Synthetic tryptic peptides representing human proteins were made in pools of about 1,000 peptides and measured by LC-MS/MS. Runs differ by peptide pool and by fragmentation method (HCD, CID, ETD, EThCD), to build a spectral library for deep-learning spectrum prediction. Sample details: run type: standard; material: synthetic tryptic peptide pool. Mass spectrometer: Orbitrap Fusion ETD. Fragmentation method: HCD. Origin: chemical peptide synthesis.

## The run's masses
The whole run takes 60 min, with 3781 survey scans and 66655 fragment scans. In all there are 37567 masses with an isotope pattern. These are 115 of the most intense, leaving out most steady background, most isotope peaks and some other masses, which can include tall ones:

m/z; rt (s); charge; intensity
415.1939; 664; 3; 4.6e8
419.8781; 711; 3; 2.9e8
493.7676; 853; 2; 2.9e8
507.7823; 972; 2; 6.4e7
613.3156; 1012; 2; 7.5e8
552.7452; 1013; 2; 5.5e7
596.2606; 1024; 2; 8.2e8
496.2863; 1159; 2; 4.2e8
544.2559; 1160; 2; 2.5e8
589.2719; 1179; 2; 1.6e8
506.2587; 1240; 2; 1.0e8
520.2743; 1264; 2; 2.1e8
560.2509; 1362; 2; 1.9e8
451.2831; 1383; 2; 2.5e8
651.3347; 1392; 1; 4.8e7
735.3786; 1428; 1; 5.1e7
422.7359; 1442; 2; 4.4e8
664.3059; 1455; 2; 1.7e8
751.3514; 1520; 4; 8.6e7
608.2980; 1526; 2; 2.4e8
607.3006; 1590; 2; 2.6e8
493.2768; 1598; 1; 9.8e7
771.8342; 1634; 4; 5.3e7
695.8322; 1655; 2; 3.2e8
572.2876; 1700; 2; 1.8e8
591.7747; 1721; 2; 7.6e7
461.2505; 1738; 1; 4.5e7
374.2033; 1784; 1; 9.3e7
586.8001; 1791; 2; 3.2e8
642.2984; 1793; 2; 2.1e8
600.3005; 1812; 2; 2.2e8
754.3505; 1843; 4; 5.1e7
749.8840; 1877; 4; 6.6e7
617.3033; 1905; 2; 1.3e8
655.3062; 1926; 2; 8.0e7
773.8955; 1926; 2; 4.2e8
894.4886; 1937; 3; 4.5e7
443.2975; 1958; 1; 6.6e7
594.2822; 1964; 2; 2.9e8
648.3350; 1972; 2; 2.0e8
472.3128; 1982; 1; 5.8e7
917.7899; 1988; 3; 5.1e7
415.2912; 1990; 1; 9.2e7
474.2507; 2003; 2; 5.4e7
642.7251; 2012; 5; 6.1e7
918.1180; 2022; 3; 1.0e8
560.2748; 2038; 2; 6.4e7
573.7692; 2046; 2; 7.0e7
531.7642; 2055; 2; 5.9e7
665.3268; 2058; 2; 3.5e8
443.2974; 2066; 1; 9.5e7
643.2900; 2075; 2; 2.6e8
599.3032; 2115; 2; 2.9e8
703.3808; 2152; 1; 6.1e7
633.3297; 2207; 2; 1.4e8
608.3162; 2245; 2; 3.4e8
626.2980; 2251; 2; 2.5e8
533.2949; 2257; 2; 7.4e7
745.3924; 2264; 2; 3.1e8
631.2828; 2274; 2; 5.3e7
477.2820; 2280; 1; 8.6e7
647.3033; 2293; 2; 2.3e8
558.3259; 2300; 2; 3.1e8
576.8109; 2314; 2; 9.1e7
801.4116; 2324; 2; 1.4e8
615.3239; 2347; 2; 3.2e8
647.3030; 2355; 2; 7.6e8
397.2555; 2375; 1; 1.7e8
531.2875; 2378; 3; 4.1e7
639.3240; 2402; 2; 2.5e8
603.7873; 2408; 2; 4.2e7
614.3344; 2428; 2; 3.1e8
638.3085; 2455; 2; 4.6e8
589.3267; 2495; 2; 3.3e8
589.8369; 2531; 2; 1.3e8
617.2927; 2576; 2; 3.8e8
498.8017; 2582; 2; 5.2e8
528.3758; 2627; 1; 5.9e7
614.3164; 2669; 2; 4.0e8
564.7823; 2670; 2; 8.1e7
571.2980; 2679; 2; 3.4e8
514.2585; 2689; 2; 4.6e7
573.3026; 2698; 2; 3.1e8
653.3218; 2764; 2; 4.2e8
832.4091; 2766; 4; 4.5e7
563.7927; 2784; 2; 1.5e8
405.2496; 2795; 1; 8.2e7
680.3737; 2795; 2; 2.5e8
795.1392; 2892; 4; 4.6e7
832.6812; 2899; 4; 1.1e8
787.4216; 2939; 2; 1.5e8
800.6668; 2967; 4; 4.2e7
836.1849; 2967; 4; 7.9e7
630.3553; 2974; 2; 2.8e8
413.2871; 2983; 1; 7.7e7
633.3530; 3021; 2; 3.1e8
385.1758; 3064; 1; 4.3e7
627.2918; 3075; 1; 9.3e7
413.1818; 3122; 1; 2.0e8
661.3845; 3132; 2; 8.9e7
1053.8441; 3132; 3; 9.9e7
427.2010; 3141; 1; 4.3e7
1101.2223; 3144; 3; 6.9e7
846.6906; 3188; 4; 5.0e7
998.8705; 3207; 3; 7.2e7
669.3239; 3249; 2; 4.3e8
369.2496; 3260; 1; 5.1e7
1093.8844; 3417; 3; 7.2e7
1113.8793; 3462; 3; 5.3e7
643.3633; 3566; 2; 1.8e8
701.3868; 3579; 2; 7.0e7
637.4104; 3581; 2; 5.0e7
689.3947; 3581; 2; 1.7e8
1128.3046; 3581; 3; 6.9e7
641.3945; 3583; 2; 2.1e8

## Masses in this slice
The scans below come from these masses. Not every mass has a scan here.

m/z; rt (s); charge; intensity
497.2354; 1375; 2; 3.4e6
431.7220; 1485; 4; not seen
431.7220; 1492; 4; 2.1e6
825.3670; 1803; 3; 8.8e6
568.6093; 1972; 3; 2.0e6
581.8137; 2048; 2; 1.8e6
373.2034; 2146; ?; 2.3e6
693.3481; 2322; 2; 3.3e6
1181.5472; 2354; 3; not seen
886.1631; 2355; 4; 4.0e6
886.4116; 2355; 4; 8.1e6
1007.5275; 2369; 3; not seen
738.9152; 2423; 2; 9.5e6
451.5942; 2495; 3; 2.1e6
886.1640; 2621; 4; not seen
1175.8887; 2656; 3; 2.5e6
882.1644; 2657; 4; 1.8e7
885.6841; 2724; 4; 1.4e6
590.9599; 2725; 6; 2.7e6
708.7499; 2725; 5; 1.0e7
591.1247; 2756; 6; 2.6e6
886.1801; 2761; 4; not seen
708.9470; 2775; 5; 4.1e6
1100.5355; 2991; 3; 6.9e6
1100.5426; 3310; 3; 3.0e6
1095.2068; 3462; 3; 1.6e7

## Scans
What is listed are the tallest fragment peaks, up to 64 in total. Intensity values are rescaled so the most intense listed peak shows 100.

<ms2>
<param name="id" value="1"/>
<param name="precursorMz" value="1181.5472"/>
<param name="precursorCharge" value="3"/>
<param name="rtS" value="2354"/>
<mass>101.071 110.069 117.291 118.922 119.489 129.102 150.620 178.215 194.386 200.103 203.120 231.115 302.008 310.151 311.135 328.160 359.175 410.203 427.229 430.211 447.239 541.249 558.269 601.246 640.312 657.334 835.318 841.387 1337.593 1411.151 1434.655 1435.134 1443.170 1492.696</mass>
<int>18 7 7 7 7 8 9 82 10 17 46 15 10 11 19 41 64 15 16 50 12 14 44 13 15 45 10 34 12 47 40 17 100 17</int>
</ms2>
Sequence: MVQAQVPNQTC[+57.0215]PNTVWKIDDLM[+15.9949]DWHQENK at M+1, high, 90%
Marked peaks:
101.071	immonium Q
110.069	immonium H
129.102	y1-H2O
200.103	int QA
203.120	a2
231.115	b2
328.160	y5 2+
359.175	b3
427.229	int VQAQ
430.211	b4
541.249	b5-NH3
558.269	b5
601.246	int PNQTC[+57.0215]
640.312	b6-NH3
657.334	b6
841.387	y6
1337.593	y21 2+
1411.151	y23-CH4SO 2+
1434.655	y23-NH3 2+
1435.134	b24-H2O 2+
1443.170	y23 2+
1492.696	y24 2+

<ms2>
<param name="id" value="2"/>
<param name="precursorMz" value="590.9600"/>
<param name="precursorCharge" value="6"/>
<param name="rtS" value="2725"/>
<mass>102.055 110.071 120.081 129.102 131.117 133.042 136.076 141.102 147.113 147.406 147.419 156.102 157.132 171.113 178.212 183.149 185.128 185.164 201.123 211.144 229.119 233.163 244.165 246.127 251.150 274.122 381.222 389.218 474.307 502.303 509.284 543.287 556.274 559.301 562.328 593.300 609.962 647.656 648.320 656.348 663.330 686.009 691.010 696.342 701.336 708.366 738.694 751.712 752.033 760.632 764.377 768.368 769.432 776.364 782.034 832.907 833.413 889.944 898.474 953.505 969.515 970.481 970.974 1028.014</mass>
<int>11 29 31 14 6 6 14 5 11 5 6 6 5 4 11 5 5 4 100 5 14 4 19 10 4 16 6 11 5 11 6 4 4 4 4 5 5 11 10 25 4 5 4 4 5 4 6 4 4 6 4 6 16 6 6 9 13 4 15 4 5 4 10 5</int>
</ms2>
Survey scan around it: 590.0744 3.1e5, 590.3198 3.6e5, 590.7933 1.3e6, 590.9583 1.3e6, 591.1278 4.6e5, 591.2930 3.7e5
Sequence: DILC[+57.0215]LVEHNGIHPEQHIYIC[+57.0215]EAELFQHPK at M+1, high, 85%; or none of these, very low, 15%
Marked peaks:
102.055	immonium E
110.071	immonium H
120.081	immonium F
129.102	y1-H2O
133.042	immonium C(cam)
136.076	immonium Y
147.113	y1
171.113	int GI
201.123	a2
229.119	b2
244.165	y2
246.127	int LC[+57.0215]-CO
251.150	int IH
274.122	int LC[+57.0215]
381.222	y3
389.218	int LFQ
509.284	y4
656.348	y5
701.336	b12 2+
768.368	int PEQHIY
769.432	y6
898.474	y7
969.515	y8

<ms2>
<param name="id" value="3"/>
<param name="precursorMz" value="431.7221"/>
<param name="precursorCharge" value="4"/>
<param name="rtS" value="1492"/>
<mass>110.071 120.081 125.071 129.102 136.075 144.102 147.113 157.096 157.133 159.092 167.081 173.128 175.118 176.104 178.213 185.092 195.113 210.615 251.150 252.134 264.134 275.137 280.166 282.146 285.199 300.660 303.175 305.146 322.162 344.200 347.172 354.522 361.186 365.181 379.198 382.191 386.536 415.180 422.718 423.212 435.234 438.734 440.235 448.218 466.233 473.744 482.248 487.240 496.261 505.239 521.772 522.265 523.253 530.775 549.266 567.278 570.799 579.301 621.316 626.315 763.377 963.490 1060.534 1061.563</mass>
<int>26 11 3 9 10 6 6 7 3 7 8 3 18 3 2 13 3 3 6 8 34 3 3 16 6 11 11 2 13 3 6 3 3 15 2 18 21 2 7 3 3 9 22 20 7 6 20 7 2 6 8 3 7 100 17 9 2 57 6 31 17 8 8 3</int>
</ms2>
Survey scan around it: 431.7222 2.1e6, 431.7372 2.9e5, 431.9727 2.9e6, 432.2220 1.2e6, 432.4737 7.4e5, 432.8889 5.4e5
Sequence: PSPPSTPPSLHWHQR, very high, 99%
Marked peaks:
110.071	immonium H
157.096	a2
159.092	immonium W
167.081	b2-H2O
175.118	y1
185.092	b2
195.113	int PP
251.150	int LH
264.134	b3-H2O
282.146	b3
303.175	y2
305.146	y4-NH3 2+
361.186	b4-H2O
379.198	b4
382.191	y5 2+
386.536	y9 3+
423.212	y3-NH3
435.234	int PSLH
438.734	y6 2+
440.235	y3
448.218	b5-H2O
466.233	b5
482.248	y7 2+
521.772	y8-H2O 2+
522.265	y8-NH3 2+
530.775	y8 2+
549.266	b6-H2O
567.278	b6
579.301	y9 2+
621.316	y10-NH3 2+
626.315	y4
763.377	y5
963.490	y7
1060.534	y8

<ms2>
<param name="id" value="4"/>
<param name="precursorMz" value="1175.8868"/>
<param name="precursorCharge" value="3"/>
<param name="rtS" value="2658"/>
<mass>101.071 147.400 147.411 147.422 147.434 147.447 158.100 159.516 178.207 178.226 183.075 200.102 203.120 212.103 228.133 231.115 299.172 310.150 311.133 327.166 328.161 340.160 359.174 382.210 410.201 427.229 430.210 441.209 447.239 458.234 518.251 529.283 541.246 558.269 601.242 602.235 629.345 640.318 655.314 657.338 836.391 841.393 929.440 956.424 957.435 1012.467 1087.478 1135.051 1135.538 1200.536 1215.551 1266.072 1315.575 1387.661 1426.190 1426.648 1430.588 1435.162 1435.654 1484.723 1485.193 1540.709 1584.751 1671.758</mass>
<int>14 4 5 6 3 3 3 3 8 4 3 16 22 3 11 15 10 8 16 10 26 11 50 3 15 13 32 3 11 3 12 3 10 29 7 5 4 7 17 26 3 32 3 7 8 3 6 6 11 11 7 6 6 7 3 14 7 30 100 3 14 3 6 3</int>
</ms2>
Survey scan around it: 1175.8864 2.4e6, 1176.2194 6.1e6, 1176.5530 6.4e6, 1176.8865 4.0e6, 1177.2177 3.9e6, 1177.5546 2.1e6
Sequence: MVQAQVPNQTC[+57.0215]PNTVWKIDDLMDWHQENK, very high, 99%
Marked peaks:
101.071	immonium Q
200.102	int QA
203.120	a2
212.103	int PN
228.133	int VQ
231.115	b2
299.172	int VQA
328.161	y5 2+
340.160	int PNQ
359.174	b3
427.229	int VQAQ
430.210	b4
441.209	int PNQT
518.251	y4
541.246	b5-NH3
558.269	b5
601.242	int PNQTC[+57.0215]
602.235	int PNQTC[+57.0215] 13C
629.345	a6
640.318	b6-NH3
655.314	y5
657.338	b6
836.391	y13 2+
841.393	y6
929.440	y14 2+
956.424	y7
957.435	y7 13C
1087.478	y8
1135.051	y18 2+
1135.538	y18 2+ 13C
1200.536	y9
1315.575	y10
1426.648	y23-NH3 2+
1430.588	y11
1435.162	y23 2+
1435.654	y23 2+ 13C
1484.723	y24 2+
1671.758	y13

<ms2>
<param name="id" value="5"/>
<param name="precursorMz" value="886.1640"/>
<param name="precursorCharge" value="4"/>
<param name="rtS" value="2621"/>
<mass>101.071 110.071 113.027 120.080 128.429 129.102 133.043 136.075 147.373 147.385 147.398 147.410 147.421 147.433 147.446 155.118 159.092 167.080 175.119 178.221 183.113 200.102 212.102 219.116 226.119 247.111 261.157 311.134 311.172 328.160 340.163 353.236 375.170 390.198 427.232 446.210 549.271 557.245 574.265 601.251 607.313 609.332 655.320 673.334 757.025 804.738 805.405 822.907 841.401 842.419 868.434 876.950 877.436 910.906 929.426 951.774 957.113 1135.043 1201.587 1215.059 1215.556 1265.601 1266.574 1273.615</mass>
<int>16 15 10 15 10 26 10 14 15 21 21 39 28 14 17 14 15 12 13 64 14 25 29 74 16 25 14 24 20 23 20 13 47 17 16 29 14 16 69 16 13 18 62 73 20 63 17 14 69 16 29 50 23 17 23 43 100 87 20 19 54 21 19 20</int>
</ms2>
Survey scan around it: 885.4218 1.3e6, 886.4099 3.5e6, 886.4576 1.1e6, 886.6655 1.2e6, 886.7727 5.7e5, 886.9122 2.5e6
Compared with scan 4, this peptide measures about 15.99 Da heavier. Recurring here: that scan's y5, y5 2+, y6, y14 2+ and y18 2+. Moved by the same mass: scan 4's b3 to 375.170, b4 to 446.210, b5 to 574.265, b6 to 673.334.
Sequence: M[+15.9949]VQAQVPNQTC[+57.0215]PNTVWKIDDLMDWHQENK, high, 90%
Marked peaks:
101.071	immonium Q
110.071	immonium H
129.102	y1-H2O
133.043	immonium C(cam)
159.092	immonium W
183.113	b2-CH4SO
200.102	int QA
212.102	int PN
219.116	y5 3+
247.111	b2
261.157	y2
311.172	b3-CH4SO
328.160	y5 2+
340.163	int PNQ
375.170	b3
390.198	y3
427.232	int VQAQ
446.210	b4
557.245	b5-NH3
574.265	b5
601.251	int PNQTC[+57.0215]
609.332	b6-CH4SO
655.320	y5
673.334	b6
757.025	y18 3+
841.401	y6
929.426	y14 2+
957.113	y23 3+
1135.043	y18 2+
1215.059	y19 2+
1215.556	y19 2+ 13C
1265.601	y20 2+

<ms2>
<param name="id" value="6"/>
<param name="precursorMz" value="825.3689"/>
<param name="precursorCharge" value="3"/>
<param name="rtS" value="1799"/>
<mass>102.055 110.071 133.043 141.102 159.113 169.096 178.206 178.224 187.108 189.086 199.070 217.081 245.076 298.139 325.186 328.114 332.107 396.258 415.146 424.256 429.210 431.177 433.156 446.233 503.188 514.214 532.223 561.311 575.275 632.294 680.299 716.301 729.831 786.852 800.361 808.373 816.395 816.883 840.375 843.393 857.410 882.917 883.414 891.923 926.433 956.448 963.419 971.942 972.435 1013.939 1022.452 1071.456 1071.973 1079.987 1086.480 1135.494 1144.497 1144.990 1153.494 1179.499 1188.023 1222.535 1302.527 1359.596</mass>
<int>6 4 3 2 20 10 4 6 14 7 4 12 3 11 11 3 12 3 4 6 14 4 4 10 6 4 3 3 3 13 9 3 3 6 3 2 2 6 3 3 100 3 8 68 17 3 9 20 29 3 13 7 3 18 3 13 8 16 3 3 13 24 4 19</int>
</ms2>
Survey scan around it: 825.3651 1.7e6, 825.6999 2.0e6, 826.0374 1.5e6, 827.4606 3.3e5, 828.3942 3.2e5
Sequence: VSEDTC[+57.0215]PLNVHSYDPQGEGRVD, very high, 99%
Marked peaks:
102.055	immonium E
110.071	immonium H
133.043	immonium C(cam)
159.113	a2
169.096	b2-H2O
187.108	b2
189.086	int SE-CO
199.070	int SE-H2O
217.081	int SE
245.076	int ED
298.139	b3-H2O
325.186	int PLN
332.107	int SED
424.256	int PLNV
429.210	y8 2+
431.177	b4
433.156	int SEDT
446.233	y4
503.188	int HSYD
514.214	b5-H2O
532.223	b5
561.311	int PLNVH
575.275	y5
632.294	y6
680.299	y12 2+
729.831	y13 2+
786.852	y14 2+
840.375	y8-NH3
843.393	y15 2+
857.410	y8
882.917	y16-H2O 2+
883.414	y16-NH3 2+
891.923	y16 2+
963.419	y17-NH3 2+
971.942	y17 2+
972.435	y9
1013.939	y18-NH3 2+
1022.452	y18 2+
1071.456	y19-NH3 2+
1071.973	y19-NH3 2+ 13C
1079.987	y19 2+
1135.494	y10
1144.497	y20 2+
1144.990	y20 2+ 13C
1179.499	y21-NH3 2+
1188.023	y21 2+
1222.535	y11
1359.596	y12

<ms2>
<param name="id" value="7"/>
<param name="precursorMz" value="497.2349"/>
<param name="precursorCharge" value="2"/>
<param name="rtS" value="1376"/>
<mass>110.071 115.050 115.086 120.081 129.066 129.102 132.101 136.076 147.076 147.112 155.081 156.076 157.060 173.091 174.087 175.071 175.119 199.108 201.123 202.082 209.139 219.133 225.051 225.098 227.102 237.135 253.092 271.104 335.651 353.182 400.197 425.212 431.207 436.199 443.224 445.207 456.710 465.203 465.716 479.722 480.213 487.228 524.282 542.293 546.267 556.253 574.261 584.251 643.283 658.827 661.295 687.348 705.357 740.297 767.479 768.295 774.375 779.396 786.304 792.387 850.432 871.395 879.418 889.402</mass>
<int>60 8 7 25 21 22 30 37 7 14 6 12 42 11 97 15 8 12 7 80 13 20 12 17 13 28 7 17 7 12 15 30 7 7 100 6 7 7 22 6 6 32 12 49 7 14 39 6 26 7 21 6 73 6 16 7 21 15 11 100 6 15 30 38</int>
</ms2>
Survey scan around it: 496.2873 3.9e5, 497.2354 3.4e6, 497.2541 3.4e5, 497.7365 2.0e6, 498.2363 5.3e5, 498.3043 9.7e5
Sequence: NSSYVHSSL, very high, 99%
Marked peaks:
110.071	immonium H
132.101	y1
136.076	immonium Y
147.076	int SS-CO
157.060	int SS-H2O
174.087	a2
175.071	int SS
201.123	y2-H2O
202.082	b2
209.139	int VH-CO
219.133	y2
225.098	int HS
237.135	int VH
271.104	b3-H2O
335.651	b6-H2O 2+
353.182	y6 2+
400.197	int YVH
425.212	y4-H2O
431.207	y8-H2O 2+
443.224	y4
487.228	int SYVH
524.282	y5-H2O
542.293	y5
687.348	y6-H2O
705.357	y6
774.375	y7-H2O
792.387	y7
879.418	y8

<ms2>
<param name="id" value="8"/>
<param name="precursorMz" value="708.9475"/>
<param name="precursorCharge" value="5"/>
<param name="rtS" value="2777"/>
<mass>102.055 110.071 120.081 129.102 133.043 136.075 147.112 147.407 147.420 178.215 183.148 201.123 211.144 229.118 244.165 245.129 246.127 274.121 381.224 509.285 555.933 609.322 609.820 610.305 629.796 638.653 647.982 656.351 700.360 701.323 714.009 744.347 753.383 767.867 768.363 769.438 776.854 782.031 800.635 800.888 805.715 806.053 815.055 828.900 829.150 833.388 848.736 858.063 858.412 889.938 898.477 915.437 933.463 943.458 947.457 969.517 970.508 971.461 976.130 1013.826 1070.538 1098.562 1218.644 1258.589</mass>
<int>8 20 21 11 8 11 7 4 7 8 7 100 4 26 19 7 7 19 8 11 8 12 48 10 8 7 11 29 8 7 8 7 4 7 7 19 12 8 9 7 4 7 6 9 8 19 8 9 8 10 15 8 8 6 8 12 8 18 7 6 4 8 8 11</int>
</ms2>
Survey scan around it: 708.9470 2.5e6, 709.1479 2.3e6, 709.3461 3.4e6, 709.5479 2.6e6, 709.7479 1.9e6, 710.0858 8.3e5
Sequence: DILC[+57.0215]LVEHN[+0.9840]GIHPEQHIYIC[+57.0215]EAELFQHPK, low, 55%; or DILC[+57.0215]LVEHNGIHPEQ[+0.9840]HIYIC[+57.0215]EAELFQHPK, very low, 30%; or DILC[+57.0215]LVEHNGIHPEQHIYIC[+57.0215]EAELFQHPK at M+1, very low, 5%
Marked peaks for the leading candidate:
102.055	immonium E
110.071	immonium H
120.081	immonium F
129.102	y1-H2O
133.043	immonium C(cam)
136.075	immonium Y
147.112	y1
201.123	a2
229.118	b2
244.165	y2
246.127	int LC[+57.0215]-CO
274.121	int LC[+57.0215]
381.224	y3
509.285	y4
629.796	y10 2+
656.351	y5
767.867	y12 2+
768.363	int PEQHIY
769.438	y6
815.055	b20 3+
858.063	b21 3+
858.412	b21 3+ 13C
898.477	y7
947.457	b16 2+
969.517	y8
970.508	y8 13C
976.130	y24 3+
1013.826	y25 3+
1098.562	y9
1258.589	y10

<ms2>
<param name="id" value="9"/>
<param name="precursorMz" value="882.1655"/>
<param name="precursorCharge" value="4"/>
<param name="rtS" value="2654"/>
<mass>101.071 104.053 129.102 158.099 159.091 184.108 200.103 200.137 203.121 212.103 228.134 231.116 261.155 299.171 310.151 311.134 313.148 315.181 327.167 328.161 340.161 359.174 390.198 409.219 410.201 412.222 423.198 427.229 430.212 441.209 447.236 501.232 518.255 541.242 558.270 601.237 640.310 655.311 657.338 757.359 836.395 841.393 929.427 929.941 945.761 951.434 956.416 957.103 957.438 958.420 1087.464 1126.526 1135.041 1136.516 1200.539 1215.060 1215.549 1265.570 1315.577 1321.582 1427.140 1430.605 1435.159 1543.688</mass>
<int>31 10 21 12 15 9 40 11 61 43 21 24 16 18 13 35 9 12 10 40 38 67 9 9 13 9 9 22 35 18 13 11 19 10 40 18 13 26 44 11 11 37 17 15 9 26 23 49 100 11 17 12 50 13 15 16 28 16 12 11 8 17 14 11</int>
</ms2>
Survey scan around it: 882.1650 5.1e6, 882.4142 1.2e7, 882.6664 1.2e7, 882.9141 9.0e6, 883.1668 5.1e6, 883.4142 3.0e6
Same neutral mass as scan 4, in a different charge state and at about the same time. Shared peaks include scan 4's y8, y9, y10, y11, y13 2+, y14 2+, y18 2+ and y23 2+.
Sequence: MVQAQVPNQTC[+57.0215]PNTVWKIDDLMDWHQENK, very high, 99%
Marked peaks:
101.071	immonium Q
104.053	immonium M
129.102	y1-H2O
159.091	immonium W
184.108	int PN-CO
200.103	int QA
200.137	int VQ-CO
203.121	a2
212.103	int PN
228.134	int VQ
231.116	b2
261.155	y2
299.171	int VQA
313.148	int PNT
315.181	int WK
328.161	y5 2+
340.161	int PNQ
359.174	b3
390.198	y3
412.222	int PNTV
427.229	int VQAQ
430.212	b4
441.209	int PNQT
501.232	y4-NH3
518.255	y4
541.242	b5-NH3
558.270	b5
601.237	int PNQTC[+57.0215]
640.310	b6-NH3
655.311	y5
657.338	b6
836.395	y13 2+
841.393	y6
929.427	y14 2+
929.941	y14 2+ 13C
956.416	y7
957.103	y23 3+
957.438	y23 3+ 13C
1087.464	y8
1126.526	y18-NH3 2+
1135.041	y18 2+
1200.539	y9
1215.060	y19 2+
1215.549	y19 2+ 13C
1265.570	y20 2+
1315.577	y10
1427.140	b24-H2O 2+
1430.605	y11
1435.159	y23 2+
1543.688	y12

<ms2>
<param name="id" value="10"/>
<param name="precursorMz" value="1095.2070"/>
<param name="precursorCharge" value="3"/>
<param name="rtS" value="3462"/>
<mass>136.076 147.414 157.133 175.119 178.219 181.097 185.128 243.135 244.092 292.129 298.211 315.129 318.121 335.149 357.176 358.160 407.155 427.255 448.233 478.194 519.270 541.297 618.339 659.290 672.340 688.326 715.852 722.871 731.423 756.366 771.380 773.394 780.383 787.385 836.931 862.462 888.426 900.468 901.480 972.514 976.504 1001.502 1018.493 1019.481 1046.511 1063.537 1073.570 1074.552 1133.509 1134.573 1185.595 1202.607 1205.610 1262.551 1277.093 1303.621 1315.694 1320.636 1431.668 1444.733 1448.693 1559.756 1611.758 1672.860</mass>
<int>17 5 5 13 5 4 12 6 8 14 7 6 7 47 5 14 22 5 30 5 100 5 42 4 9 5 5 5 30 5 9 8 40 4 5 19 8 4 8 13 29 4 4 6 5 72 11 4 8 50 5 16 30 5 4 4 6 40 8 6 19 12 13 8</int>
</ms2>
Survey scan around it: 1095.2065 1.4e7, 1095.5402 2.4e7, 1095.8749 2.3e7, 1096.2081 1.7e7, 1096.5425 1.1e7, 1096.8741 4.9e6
Sequence: LALENMTKATELEDIYQDAASNMLVAIC[+57.0215]R, very high, 99%
Marked peaks:
136.076	immonium Y
157.133	a2
175.119	y1
185.128	b2
243.135	int LE
244.092	int EN
292.129	int YQ
298.211	b3
315.129	int QDA
318.121	y2-NH3
335.149	y2
357.176	int LEN
358.160	int LED
407.155	int YQD
427.255	b4
448.233	y3
478.194	int YQDA
519.270	y4
541.297	b5
618.339	y5
672.340	b6
715.852	y13-H2O 2+
722.871	b13 2+
731.423	y6
771.380	b14-H2O 2+
780.383	b14 2+
836.931	b15 2+
862.462	y7
901.480	b8
972.514	b9
976.504	y8
1046.511	y9-NH3
1063.537	y9
1073.570	b10
1134.573	y10
1202.607	b11
1205.610	y11
1277.093	b23 2+
1303.621	y12-NH3
1315.694	b12
1320.636	y12
1431.668	y13-NH3
1444.733	b13
1448.693	y13
1559.756	b14
1611.758	y14

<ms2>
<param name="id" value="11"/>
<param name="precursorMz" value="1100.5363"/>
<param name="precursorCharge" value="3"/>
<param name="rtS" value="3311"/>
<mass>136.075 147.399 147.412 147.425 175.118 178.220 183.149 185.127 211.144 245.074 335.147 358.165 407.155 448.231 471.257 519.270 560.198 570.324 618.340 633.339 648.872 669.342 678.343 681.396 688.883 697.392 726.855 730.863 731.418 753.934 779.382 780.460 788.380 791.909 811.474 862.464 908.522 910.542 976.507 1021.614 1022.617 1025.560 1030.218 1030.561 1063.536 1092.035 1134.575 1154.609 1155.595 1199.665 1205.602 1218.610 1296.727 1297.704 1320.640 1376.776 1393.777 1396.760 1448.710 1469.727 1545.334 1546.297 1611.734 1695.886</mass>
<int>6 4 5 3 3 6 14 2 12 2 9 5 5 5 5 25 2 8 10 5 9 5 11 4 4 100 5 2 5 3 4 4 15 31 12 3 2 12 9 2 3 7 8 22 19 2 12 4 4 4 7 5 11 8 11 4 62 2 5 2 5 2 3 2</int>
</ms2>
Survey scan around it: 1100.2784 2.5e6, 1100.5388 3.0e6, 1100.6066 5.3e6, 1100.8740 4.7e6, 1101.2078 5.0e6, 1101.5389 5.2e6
Against scan 10, this peptide measures about 15.99 Da heavier. Recurring here: that scan's y7, y8, y9, y10, y11, y12, y13 and y14. Moved by the same mass, divided by the ion's charge: that scan's b11 to 1218.610, b13 2+ to 730.863, b14 2+ to 788.380.
Sequence: LALENM[+15.9949]TKATELEDIYQDAASNMLVAIC[+57.0215]R, very high, 99%
Marked peaks:
136.075	immonium Y
175.118	y1
185.127	b2
335.147	y2
358.165	int LED
407.155	int YQD
448.231	y3
519.270	y4
618.340	y5
730.863	b13 2+
731.418	y6
779.382	b14-H2O 2+
788.380	b14 2+
862.464	y7
976.507	y8
1025.560	b10-CH4SO
1063.536	y9
1134.575	y10
1154.609	b11-CH4SO
1155.595	b11-CH4SO 13C
1205.602	y11
1218.610	b11
1320.640	y12
1448.710	y13
1611.734	y14

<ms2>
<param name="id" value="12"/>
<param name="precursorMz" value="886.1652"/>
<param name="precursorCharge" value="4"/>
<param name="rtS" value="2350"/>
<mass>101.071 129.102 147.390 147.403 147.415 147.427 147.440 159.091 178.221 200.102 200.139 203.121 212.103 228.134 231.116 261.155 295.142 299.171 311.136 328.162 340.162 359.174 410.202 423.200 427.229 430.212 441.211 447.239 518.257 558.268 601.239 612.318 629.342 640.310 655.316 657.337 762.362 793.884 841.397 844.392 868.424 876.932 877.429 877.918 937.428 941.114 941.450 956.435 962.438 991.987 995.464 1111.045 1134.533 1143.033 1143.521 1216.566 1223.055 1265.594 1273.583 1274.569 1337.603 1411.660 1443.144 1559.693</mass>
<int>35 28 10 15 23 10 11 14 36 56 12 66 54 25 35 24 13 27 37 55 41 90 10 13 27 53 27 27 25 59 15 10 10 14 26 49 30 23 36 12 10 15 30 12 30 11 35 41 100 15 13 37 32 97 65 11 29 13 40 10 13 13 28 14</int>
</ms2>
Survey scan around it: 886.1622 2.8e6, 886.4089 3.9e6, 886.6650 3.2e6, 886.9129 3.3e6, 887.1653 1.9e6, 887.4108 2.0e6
Same precursor as scan 5, but 5 min earlier. A modification may sit on another residue here, which would move the fragments between the two sites. Recurring here: that scan's y2, y5, y5 2+ and y6.
Sequence: MVQAQVPNQTC[+57.0215]PNTVWKIDDLM[+15.9949]DWHQENK, very high, 99%
Marked peaks:
101.071	immonium Q
129.102	y1-H2O
159.091	immonium W
200.102	int QA
200.139	int VQ-CO
203.121	a2
212.103	int PN
228.134	int VQ
231.116	b2
261.155	y2
299.171	int VQA
328.162	y5 2+
340.162	int PNQ
359.174	b3
427.229	int VQAQ
430.212	b4
441.211	int PNQT
518.257	y4
558.268	b5
601.239	int PNQTC[+57.0215]
629.342	a6
640.310	b6-NH3
655.316	y5
657.337	b6
762.362	y18 3+
841.397	y6
844.392	y13 2+
868.424	b8
937.428	y14 2+
956.435	y7
962.438	y23 3+
991.987	b17 2+
995.464	y24 3+
1111.045	y18-CH4SO 2+
1134.533	y18-NH3 2+
1143.033	y18 2+
1143.521	y18 2+ 13C
1223.055	y19 2+
1273.583	y20 2+
1337.603	y21 2+
1443.144	y23 2+
1559.693	y12

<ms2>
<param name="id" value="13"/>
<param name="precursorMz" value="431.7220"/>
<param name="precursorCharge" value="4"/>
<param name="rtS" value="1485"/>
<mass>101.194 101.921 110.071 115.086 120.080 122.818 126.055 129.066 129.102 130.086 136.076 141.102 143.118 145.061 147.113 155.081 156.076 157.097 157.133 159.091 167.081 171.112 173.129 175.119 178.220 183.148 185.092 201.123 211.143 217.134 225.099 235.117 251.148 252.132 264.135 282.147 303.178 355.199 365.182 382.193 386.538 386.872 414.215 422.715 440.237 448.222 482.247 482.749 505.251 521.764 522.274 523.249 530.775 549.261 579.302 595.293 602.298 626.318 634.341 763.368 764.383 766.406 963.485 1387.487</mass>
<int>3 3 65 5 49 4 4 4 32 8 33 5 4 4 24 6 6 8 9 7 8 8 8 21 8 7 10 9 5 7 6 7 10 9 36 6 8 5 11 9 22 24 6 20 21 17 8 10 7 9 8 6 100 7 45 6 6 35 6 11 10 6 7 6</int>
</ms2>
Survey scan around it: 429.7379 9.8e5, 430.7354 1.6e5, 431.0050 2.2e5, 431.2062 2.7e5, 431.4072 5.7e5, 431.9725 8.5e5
The same precursor as scan 3 and at about the same time. The peaks in common include scan 3's y4, y5, y5 2+, y7, y7 2+, y8 2+, y9 2+ and y9 3+.
Sequence: PSPPSTPPSLHWHQR, very high, 99%
Marked peaks:
110.071	immonium H
157.097	a2
159.091	immonium W
167.081	b2-H2O
173.129	int SL-CO
175.119	y1
185.092	b2
201.123	int SL
251.148	int LH
264.135	b3-H2O
282.147	b3
303.178	y2
382.193	y5 2+
386.538	y9 3+
386.872	y9 3+ 13C
440.237	y3
448.222	b5-H2O
482.247	y7 2+
521.764	y8-H2O 2+
522.274	y8-H2O 2+ 13C
530.775	y8 2+
549.261	b6-H2O
579.302	y9 2+
626.318	y4
763.368	y5
764.383	y5 13C
963.485	y7

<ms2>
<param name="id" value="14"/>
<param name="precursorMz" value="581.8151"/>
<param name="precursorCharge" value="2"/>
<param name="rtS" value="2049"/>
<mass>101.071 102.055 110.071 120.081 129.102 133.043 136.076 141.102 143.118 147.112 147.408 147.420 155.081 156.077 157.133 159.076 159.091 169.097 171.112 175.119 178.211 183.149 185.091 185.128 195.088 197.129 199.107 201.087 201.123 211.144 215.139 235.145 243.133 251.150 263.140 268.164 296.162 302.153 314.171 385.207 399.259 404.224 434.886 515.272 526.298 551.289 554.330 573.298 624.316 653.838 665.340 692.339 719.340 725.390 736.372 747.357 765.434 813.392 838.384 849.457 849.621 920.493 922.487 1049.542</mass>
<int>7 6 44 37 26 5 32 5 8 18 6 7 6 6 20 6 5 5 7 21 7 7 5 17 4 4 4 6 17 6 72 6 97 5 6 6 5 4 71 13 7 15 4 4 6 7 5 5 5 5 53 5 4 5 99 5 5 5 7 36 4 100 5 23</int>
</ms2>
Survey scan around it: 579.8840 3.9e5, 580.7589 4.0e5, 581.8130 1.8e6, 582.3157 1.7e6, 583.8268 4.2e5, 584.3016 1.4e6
Sequence: IEALANFTQR, very high, 99%
Marked peaks:
101.071	immonium Q
102.055	immonium E
120.081	immonium F
157.133	int AL-CO
175.119	y1
185.128	int AL
201.087	int EA
215.139	a2
243.133	b2
296.162	b3-H2O
314.171	b3
385.207	int EALA
404.224	y3
551.289	y4
573.298	parent-NH3 2+
665.340	y5
719.340	y6-NH3
736.372	y6
849.457	y7
920.493	y8
1049.542	y9

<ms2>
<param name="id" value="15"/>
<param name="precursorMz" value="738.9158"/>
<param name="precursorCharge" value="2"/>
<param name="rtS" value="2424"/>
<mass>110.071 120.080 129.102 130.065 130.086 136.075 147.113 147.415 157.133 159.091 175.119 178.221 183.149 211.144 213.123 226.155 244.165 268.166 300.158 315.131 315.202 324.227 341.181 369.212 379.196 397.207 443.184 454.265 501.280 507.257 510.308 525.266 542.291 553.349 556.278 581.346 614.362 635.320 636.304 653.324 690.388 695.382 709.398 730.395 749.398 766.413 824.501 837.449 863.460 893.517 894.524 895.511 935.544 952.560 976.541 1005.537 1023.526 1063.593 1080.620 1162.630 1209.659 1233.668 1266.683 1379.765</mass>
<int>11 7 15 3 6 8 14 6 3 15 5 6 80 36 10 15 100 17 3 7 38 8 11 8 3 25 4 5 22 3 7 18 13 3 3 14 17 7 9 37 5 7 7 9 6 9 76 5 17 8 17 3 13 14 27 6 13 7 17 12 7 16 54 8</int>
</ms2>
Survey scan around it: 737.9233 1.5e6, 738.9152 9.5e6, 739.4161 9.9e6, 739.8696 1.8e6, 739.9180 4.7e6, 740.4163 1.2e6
Sequence: PLGEQQPILWAPK, very high, 99%
Marked peaks:
129.102	y1-H2O
130.086	y1-NH3
147.113	y1
159.091	immonium W
183.149	a2
211.144	b2
226.155	y2-H2O
244.165	y2
268.166	b3
300.158	int LGE
315.131	int GEQ
315.202	y3
324.227	int PIL
369.212	a4
379.196	b4-H2O
397.207	b4
443.184	int GEQQ
501.280	y4
507.257	b5-H2O
510.308	int PILW
525.266	b5
581.346	int PILWA
614.362	y5
636.304	b6-NH3
653.324	b6
690.388	y12 2+
730.395	parent-NH3 2+
824.501	y7
863.460	b8
952.560	y8
976.541	b9
1063.593	y9-NH3
1080.620	y9
1162.630	b10
1209.659	y10
1233.668	b11
1266.683	y11
1379.765	y12

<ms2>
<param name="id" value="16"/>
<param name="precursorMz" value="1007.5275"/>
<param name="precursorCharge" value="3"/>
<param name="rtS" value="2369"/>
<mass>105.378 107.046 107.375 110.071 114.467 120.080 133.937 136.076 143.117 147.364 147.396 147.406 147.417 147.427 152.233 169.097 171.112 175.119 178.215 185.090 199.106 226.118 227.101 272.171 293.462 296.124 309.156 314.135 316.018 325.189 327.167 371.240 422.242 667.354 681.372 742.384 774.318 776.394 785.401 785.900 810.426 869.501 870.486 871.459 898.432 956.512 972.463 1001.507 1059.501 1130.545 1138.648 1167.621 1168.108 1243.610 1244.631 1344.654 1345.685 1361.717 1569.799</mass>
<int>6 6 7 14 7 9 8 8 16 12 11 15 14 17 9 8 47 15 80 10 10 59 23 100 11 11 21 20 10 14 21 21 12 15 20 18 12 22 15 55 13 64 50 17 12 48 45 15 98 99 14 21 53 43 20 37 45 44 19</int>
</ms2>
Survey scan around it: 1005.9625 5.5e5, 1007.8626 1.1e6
Sequence: AVVPLNKMTAISPEPQTLASTEQNEVPR, very high, 99%
Marked peaks:
143.117	a2
171.112	b2
175.119	y1
185.090	int SP
199.106	int PE-CO
226.118	int PQ
227.101	int PE
272.171	y2
296.124	int SPE-H2O
309.156	int PQT-H2O
314.135	int SPE
325.189	int PLN
327.167	int PQT
371.240	y3
742.384	y6
776.394	y14-H2O 2+
785.401	y14 2+
871.459	y7
898.432	y16 2+
972.463	y8
1001.507	parent-H2O 3+
1059.501	y9
1130.545	y10
1138.648	b11
1243.610	y11
1244.631	y11 13C
1344.654	y12
1569.799	y14

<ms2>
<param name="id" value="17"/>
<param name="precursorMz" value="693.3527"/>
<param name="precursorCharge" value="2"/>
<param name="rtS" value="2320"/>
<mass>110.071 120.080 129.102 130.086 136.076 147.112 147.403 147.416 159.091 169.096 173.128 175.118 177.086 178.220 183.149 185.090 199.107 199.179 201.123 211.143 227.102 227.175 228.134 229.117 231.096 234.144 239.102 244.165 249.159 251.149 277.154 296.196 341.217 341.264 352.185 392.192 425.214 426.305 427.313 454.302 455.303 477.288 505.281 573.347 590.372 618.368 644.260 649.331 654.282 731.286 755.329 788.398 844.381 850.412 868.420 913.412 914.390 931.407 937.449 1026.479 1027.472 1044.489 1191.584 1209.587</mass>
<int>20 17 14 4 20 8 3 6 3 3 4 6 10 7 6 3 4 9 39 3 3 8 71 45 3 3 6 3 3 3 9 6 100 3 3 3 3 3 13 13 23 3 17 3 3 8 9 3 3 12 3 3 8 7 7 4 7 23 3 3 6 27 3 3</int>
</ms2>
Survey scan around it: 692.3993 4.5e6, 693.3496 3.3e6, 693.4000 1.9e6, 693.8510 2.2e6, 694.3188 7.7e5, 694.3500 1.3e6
Sequence: DLIISISHDNTSA, high, 90%
Marked peaks:
110.071	immonium H
177.086	y2
201.123	a2
229.117	b2
425.214	int SISH
644.260	y6
731.286	y7
844.381	y8
913.412	y9-H2O
914.390	y9-NH3
931.407	y9
1026.479	y10-H2O
1027.472	y10-NH3
1044.489	y10
1191.584	b11-H2O
1209.587	b11

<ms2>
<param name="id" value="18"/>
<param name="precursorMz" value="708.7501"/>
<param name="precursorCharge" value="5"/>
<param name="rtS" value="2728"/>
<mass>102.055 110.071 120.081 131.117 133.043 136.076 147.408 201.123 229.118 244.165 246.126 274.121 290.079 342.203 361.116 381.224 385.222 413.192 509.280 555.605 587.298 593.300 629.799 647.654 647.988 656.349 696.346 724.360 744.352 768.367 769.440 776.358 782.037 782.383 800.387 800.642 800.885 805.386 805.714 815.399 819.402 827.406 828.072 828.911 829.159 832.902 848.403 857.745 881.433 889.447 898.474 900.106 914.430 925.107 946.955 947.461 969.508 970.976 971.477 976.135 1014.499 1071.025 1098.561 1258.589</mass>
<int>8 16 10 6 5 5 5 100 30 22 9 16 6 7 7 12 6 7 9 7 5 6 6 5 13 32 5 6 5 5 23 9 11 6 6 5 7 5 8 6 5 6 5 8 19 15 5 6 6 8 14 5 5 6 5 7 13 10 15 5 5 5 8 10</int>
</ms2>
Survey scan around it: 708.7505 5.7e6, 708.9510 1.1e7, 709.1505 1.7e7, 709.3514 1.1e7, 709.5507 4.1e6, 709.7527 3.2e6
Sequence: DILC[+57.0215]LVEHNGIHPEQHIYIC[+57.0215]EAELFQHPK, high, 90%
Marked peaks:
102.055	immonium E
110.071	immonium H
120.081	immonium F
133.043	immonium C(cam)
136.076	immonium Y
201.123	a2
229.118	b2
244.165	y2
246.126	int LC[+57.0215]-CO
274.121	int LC[+57.0215]
290.079	int C[+57.0215]E
342.203	b3
361.116	int C[+57.0215]EA
381.224	y3
385.222	y6 2+
413.192	int FQH
509.280	y4
629.799	y10 2+
656.349	y5
768.367	int PEQHIY
769.440	y6
805.386	b14-H2O 2+
815.399	y13-H2O 2+
857.745	b21 3+
881.433	b22 3+
898.474	y7
946.955	b16 2+
947.461	b16 2+ 13C
969.508	y8
1098.561	y9
1258.589	y10

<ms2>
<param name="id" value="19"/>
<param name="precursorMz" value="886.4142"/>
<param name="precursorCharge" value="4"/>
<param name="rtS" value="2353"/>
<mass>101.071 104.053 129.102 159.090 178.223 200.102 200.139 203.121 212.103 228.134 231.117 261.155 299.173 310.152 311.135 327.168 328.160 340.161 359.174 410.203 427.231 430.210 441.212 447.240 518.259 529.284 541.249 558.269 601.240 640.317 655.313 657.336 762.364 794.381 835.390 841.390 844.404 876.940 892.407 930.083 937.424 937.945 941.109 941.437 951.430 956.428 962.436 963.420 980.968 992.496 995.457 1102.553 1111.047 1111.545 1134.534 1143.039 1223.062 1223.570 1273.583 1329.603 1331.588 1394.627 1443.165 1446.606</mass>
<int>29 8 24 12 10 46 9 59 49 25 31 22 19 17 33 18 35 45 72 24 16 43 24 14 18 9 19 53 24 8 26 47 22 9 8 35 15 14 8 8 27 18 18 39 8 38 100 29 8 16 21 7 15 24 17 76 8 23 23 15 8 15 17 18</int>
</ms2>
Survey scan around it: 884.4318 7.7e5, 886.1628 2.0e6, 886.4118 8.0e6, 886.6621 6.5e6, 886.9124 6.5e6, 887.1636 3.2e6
Sequence: MVQAQVPNQTC[+57.0215]PNTVWKIDDLM[+15.9949]DWHQENK at M+1, high, 90%
Marked peaks:
101.071	immonium Q
104.053	immonium M
129.102	y1-H2O
159.090	immonium W
200.102	int QA
200.139	int VQ-CO
203.121	a2
212.103	int PN
228.134	int VQ
231.117	b2
261.155	y2
299.173	int VQA
328.160	y5 2+
340.161	int PNQ
359.174	b3
427.231	int VQAQ
430.210	b4
441.212	int PNQT
518.259	y4
541.249	b5-NH3
558.269	b5
601.240	int PNQTC[+57.0215]
640.317	b6-NH3
655.313	y5
657.336	b6
762.364	y18 3+
835.390	y13-H2O 2+
841.390	y6
844.404	y13 2+
930.083	y22 3+
937.424	y14 2+
956.428	y7
962.436	y23 3+
995.457	y24 3+
1111.047	y18-CH4SO 2+
1111.545	y18-CH4SO 2+ 13C
1134.534	y18-NH3 2+
1143.039	y18 2+
1223.062	y19 2+
1223.570	y19 2+ 13C
1273.583	y20 2+
1331.588	y10
1394.627	y22 2+
1443.165	y23 2+
1446.606	y11

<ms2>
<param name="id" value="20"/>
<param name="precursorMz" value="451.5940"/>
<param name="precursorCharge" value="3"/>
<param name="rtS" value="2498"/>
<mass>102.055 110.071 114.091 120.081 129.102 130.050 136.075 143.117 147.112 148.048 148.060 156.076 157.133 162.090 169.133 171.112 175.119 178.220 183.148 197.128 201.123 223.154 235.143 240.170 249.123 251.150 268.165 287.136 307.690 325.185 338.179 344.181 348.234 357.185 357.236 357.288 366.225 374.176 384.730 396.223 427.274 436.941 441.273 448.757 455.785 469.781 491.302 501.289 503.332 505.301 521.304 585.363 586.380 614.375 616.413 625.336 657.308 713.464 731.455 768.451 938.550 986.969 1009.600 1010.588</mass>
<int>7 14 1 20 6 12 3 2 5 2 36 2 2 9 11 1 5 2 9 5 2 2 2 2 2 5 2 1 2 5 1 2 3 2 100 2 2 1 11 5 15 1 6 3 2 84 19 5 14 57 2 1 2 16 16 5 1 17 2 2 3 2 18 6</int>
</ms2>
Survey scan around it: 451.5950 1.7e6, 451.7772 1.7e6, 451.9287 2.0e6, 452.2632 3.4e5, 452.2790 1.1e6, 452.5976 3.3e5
Sequence: HLLHLPGLGAPVE, very high, 99%
Marked peaks:
102.055	immonium E
110.071	immonium H
130.050	y1-H2O
143.117	int GL-CO
148.060	y1
169.133	int PV-CO
171.112	int GL
197.128	int PV
223.154	a2
251.150	b2
268.165	int LPG
307.690	b5 2+
325.185	int PGLG
344.181	y3
384.730	b7 2+
396.223	int PGLGA
441.273	b8 2+
469.781	b9 2+
501.289	b4
505.301	b10 2+
586.380	a5
614.375	b5
768.451	b7
938.550	b9
1009.600	b10
1010.588	b10 13C

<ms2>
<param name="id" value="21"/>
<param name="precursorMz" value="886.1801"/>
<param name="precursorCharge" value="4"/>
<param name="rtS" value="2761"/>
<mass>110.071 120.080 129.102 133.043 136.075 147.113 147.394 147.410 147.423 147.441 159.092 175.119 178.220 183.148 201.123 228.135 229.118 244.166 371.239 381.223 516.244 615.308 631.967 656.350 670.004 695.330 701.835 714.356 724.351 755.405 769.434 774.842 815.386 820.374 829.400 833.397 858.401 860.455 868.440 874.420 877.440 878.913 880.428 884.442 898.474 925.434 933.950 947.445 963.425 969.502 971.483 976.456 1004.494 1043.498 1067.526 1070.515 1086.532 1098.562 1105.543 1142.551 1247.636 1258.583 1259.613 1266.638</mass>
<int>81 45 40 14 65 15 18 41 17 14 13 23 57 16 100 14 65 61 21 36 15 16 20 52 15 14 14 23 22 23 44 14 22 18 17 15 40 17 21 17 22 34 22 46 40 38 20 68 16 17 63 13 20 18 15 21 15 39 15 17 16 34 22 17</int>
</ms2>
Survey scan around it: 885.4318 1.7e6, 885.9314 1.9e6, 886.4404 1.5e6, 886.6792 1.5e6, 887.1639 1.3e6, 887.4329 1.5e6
Sequence: DILC[+57.0215]LVEHN[+0.9840]GIHPEQHIYIC[+57.0215]EAELFQHPK at M+1, moderate, 80%; or DILC[+57.0215]LVEHNGIHPEQ[+0.9840]HIYIC[+57.0215]EAELFQHPK at M+1, very low, 10%
Marked peaks for the leading candidate:
110.071	immonium H
120.080	immonium F
129.102	y1-H2O
133.043	immonium C(cam)
136.075	immonium Y
147.113	y1
201.123	a2
229.118	b2
244.166	y2
381.223	y3
615.308	b5
631.967	b16 3+
656.350	y5
701.835	b12 2+
769.434	y6
878.913	b15 2+
884.442	y14-NH3 2+
898.474	y7
947.445	b16 2+
969.502	y8
1098.562	y9
1142.551	y28 3+
1258.583	y10

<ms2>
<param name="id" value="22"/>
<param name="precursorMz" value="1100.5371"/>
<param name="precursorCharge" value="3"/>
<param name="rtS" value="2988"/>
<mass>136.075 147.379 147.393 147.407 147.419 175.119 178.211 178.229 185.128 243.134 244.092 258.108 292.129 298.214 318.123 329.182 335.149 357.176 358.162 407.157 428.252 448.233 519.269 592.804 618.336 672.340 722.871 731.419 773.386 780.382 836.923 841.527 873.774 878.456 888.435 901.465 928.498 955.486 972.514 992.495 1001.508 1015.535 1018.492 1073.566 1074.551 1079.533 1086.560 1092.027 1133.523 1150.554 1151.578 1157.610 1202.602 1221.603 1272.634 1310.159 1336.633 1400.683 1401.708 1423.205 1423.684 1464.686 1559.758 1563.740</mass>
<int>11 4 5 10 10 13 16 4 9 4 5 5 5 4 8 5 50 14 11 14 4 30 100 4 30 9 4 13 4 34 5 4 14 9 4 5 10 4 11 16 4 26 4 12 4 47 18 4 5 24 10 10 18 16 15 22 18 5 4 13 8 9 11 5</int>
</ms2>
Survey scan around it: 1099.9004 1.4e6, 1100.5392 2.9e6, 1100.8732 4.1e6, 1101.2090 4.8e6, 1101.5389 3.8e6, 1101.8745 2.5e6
The same precursor as scan 11, but 5 min earlier. A modification may sit on another residue here, which would move the fragments between the two sites. The peaks in common include scan 11's b2, y1, y2, y3, y4, y5 and y6.
Sequence: LALENMTKATELEDIYQDAASNM[+15.9949]LVAIC[+57.0215]R, very high, 99%
Marked peaks:
136.075	immonium Y
175.119	y1
185.128	b2
243.134	int LE
244.092	int EN
258.108	int DAA
292.129	int YQ
298.214	b3
318.123	y2-NH3
335.149	y2
357.176	int LEN
358.162	int LED
407.157	int YQD
448.233	y3
519.269	y4
592.804	b11-H2O 2+
618.336	y5
672.340	b6
722.871	b13 2+
731.419	y6
773.386	b7
780.382	b14 2+
836.923	b15 2+
878.456	y7
928.498	y8-CH4SO
955.486	b9-NH3
972.514	b9
992.495	y8
1015.535	y9-CH4SO
1073.566	b10
1079.533	y9
1086.560	y10-CH4SO
1150.554	y10
1157.610	y11-CH4SO
1202.602	b11
1221.603	y11
1272.634	y12-CH4SO
1336.633	y12
1400.683	y13-CH4SO
1401.708	y13-CH4SO 13C
1464.686	y13
1559.758	b14
1563.740	y14-CH4SO

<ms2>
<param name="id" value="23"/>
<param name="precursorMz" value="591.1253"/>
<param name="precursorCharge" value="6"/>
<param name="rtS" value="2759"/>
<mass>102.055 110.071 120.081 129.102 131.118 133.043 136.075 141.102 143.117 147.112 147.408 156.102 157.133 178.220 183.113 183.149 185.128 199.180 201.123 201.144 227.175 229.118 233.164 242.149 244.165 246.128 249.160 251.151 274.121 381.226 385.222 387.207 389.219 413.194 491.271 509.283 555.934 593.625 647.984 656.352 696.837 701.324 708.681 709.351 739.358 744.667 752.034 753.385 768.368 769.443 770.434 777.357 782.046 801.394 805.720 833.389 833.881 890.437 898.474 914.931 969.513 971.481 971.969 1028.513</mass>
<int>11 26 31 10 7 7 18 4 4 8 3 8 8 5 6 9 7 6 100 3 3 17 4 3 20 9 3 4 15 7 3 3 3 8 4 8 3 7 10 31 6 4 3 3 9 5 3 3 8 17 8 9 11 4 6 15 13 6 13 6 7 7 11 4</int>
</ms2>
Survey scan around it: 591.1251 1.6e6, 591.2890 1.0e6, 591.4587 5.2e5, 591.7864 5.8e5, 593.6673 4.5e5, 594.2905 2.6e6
Sequence: DILC[+57.0215]LVEHN[+0.9840]GIHPEQHIYIC[+57.0215]EAELFQHPK at M+1, moderate, 70%; or DILC[+57.0215]LVEHNGIHPEQHIYIC[+57.0215]EAELFQHPK at M+2, very low, 15%; or none of these, very low, 15%
The extra dalton could be deamidation or an isotope peak.
Marked peaks for the leading candidate:
102.055	immonium E
110.071	immonium H
120.081	immonium F
129.102	y1-H2O
133.043	immonium C(cam)
136.075	immonium Y
147.112	y1
199.180	int IL-CO
201.123	a2
227.175	int IL
229.118	b2
244.165	y2
246.128	int LC[+57.0215]-CO
251.151	int IH
274.121	int LC[+57.0215]
381.226	y3
385.222	y6 2+
387.207	int ILC[+57.0215]
389.219	int LFQ
413.194	int FQH
491.271	y4-H2O
509.283	y4
656.352	y5
768.368	int PEQHIY
769.443	y6
770.434	y6 13C
898.474	y7
969.513	y8

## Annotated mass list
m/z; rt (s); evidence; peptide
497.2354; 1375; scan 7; NSSYVHSSL
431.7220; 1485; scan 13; PSPPSTPPSLHWHQR
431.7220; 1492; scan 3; PSPPSTPPSLHWHQR
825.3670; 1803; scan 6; VSEDTC[+57.0215]PLNVHSYDPQGEGRVD
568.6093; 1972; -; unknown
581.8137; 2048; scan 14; IEALANFTQR
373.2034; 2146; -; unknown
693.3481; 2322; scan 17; DLIISISHDNTSA
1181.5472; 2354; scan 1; MVQAQVPNQTC[+57.0215]PNTVWKIDDLM[+15.9949]DWHQENK at M+1
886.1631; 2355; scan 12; MVQAQVPNQTC[+57.0215]PNTVWKIDDLM[+15.9949]DWHQENK
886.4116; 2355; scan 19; MVQAQVPNQTC[+57.0215]PNTVWKIDDLM[+15.9949]DWHQENK at M+1
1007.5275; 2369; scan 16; AVVPLNKMTAISPEPQTLASTEQNEVPR
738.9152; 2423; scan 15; PLGEQQPILWAPK
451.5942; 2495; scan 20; HLLHLPGLGAPVE
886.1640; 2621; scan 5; M[+15.9949]VQAQVPNQTC[+57.0215]PNTVWKIDDLMDWHQENK
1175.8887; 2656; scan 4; MVQAQVPNQTC[+57.0215]PNTVWKIDDLMDWHQENK
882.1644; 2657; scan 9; MVQAQVPNQTC[+57.0215]PNTVWKIDDLMDWHQENK
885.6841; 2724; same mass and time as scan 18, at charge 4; DILC[+57.0215]LVEHNGIHPEQHIYIC[+57.0215]EAELFQHPK
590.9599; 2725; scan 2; DILC[+57.0215]LVEHNGIHPEQHIYIC[+57.0215]EAELFQHPK at M+1
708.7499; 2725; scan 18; DILC[+57.0215]LVEHNGIHPEQHIYIC[+57.0215]EAELFQHPK
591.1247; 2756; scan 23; DILC[+57.0215]LVEHN[+0.9840]GIHPEQHIYIC[+57.0215]EAELFQHPK at M+1 (uncertain)
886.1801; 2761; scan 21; DILC[+57.0215]LVEHN[+0.9840]GIHPEQHIYIC[+57.0215]EAELFQHPK at M+1 (uncertain)
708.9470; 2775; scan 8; DILC[+57.0215]LVEHN[+0.9840]GIHPEQHIYIC[+57.0215]EAELFQHPK (modification uncertain)
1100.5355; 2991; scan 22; LALENMTKATELEDIYQDAASNM[+15.9949]LVAIC[+57.0215]R
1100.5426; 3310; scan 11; LALENM[+15.9949]TKATELEDIYQDAASNMLVAIC[+57.0215]R
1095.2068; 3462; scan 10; LALENMTKATELEDIYQDAASNMLVAIC[+57.0215]R